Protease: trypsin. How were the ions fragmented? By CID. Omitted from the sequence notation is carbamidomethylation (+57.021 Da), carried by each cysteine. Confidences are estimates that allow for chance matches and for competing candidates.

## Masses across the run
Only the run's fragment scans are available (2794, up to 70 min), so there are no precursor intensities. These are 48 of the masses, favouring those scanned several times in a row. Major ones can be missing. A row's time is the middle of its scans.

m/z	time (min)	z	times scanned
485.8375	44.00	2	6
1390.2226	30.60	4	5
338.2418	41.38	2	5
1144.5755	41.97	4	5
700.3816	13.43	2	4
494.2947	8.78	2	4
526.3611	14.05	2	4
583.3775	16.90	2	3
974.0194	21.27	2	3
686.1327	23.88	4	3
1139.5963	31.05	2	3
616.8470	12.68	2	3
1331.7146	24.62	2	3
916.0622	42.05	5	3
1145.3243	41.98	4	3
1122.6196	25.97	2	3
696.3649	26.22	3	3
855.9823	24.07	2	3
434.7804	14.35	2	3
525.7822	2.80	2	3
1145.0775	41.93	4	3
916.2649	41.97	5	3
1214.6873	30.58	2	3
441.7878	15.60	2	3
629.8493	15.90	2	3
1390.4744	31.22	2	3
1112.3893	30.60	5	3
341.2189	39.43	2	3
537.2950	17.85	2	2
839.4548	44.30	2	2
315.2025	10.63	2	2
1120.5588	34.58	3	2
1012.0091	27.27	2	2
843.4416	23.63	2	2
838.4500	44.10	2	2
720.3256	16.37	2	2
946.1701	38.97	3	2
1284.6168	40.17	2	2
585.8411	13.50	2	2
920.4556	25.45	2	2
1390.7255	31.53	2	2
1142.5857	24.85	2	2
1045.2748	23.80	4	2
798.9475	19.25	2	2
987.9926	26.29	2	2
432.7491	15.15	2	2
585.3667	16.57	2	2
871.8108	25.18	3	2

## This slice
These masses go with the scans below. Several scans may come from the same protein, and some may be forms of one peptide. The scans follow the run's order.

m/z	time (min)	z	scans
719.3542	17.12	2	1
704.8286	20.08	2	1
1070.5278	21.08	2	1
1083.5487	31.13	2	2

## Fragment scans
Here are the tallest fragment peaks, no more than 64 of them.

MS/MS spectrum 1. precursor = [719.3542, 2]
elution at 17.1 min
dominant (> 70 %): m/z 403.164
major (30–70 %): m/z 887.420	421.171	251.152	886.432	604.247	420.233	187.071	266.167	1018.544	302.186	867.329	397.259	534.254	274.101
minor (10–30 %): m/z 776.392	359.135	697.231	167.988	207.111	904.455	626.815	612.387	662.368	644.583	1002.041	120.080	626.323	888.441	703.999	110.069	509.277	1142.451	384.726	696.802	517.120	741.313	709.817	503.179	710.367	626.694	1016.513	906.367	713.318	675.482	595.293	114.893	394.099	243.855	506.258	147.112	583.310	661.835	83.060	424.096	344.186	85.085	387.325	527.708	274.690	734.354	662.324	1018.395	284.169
Identified fragments: none
Assignment: no confident match

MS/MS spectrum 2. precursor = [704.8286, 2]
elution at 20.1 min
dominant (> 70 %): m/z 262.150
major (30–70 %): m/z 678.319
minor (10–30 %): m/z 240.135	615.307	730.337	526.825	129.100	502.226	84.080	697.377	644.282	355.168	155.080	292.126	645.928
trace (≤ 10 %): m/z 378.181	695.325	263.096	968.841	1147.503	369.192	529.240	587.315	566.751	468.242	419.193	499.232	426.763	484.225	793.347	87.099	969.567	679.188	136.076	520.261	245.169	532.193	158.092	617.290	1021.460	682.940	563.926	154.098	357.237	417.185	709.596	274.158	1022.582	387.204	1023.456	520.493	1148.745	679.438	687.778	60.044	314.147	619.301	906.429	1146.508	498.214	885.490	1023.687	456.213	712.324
Identified fragments: none
Assignment: not identified

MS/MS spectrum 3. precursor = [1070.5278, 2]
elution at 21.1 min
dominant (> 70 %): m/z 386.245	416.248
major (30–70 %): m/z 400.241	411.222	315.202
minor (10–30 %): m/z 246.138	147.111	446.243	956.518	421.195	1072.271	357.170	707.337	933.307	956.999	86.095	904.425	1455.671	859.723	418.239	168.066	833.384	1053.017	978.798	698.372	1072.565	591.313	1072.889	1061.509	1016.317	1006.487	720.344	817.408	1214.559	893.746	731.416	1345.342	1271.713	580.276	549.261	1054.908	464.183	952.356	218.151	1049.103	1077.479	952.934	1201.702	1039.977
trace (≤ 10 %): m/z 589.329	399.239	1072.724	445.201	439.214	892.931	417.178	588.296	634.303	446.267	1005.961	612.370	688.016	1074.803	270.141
Identified fragments: 147.111 is y1 +K, 218.151 is y2 +A, 315.202 is y3 +P, 386.245 is y4 +A, 588.296 is y6 +SD, 357.170 is b3 +LQD, 720.344 is b6 +LVE[+21.9819], 1214.559 is b10, 1455.671 is b12 +QL, 904.425 is b8-H2O, 1061.509 is precursor-H2O²⁺, 86.095 is immonium L/I
Assignment: LQDLVETTYEQLPSDAPAK with a sodium ion in place of a proton (+21.982 Da); the site is not settled - high

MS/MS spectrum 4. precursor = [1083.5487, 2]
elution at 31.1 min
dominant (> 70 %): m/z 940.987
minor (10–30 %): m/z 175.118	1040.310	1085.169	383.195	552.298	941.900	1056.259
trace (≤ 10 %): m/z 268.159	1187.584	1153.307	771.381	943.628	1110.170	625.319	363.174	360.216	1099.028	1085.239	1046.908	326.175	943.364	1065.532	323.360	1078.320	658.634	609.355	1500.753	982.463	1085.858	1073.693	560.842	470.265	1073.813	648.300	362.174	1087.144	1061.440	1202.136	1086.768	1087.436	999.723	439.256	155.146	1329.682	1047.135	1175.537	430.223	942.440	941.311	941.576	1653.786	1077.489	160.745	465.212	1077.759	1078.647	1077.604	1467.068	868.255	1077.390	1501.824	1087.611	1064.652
Identified fragments: none
Assignment: no confident match

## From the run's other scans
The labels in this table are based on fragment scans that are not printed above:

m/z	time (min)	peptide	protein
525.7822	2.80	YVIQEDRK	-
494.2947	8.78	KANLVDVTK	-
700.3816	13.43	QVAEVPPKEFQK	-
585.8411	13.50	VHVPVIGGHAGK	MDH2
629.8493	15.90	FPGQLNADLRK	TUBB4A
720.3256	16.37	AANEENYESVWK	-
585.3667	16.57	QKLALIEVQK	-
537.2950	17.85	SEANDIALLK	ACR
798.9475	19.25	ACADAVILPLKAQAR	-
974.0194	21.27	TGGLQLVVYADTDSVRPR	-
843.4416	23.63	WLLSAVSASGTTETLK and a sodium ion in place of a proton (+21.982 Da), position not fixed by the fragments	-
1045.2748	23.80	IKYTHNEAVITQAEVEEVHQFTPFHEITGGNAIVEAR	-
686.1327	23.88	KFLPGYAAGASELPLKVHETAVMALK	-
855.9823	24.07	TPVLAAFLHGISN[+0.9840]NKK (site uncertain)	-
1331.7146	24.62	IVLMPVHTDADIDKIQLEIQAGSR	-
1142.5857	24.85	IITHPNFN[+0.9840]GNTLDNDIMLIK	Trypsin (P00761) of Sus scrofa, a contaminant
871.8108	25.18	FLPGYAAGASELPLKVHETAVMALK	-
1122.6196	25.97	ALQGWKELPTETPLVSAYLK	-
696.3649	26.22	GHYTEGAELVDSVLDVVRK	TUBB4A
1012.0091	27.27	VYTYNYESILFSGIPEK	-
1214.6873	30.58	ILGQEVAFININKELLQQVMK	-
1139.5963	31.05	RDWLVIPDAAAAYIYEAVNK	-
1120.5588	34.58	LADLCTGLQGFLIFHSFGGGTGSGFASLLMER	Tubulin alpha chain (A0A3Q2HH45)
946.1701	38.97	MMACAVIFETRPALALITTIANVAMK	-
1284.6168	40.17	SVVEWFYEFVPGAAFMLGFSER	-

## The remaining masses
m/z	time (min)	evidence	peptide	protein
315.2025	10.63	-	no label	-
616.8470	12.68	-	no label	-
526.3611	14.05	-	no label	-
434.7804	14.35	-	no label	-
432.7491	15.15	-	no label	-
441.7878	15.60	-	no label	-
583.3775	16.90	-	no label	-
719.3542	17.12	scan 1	no label	-
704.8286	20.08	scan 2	no label	-
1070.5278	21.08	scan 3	LQDLVETTYEQLPSDAPAK with a sodium ion in place of a proton (+21.982 Da) (unlocalised)	-
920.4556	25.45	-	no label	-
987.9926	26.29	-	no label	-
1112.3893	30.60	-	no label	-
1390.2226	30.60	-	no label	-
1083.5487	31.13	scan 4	no label	-
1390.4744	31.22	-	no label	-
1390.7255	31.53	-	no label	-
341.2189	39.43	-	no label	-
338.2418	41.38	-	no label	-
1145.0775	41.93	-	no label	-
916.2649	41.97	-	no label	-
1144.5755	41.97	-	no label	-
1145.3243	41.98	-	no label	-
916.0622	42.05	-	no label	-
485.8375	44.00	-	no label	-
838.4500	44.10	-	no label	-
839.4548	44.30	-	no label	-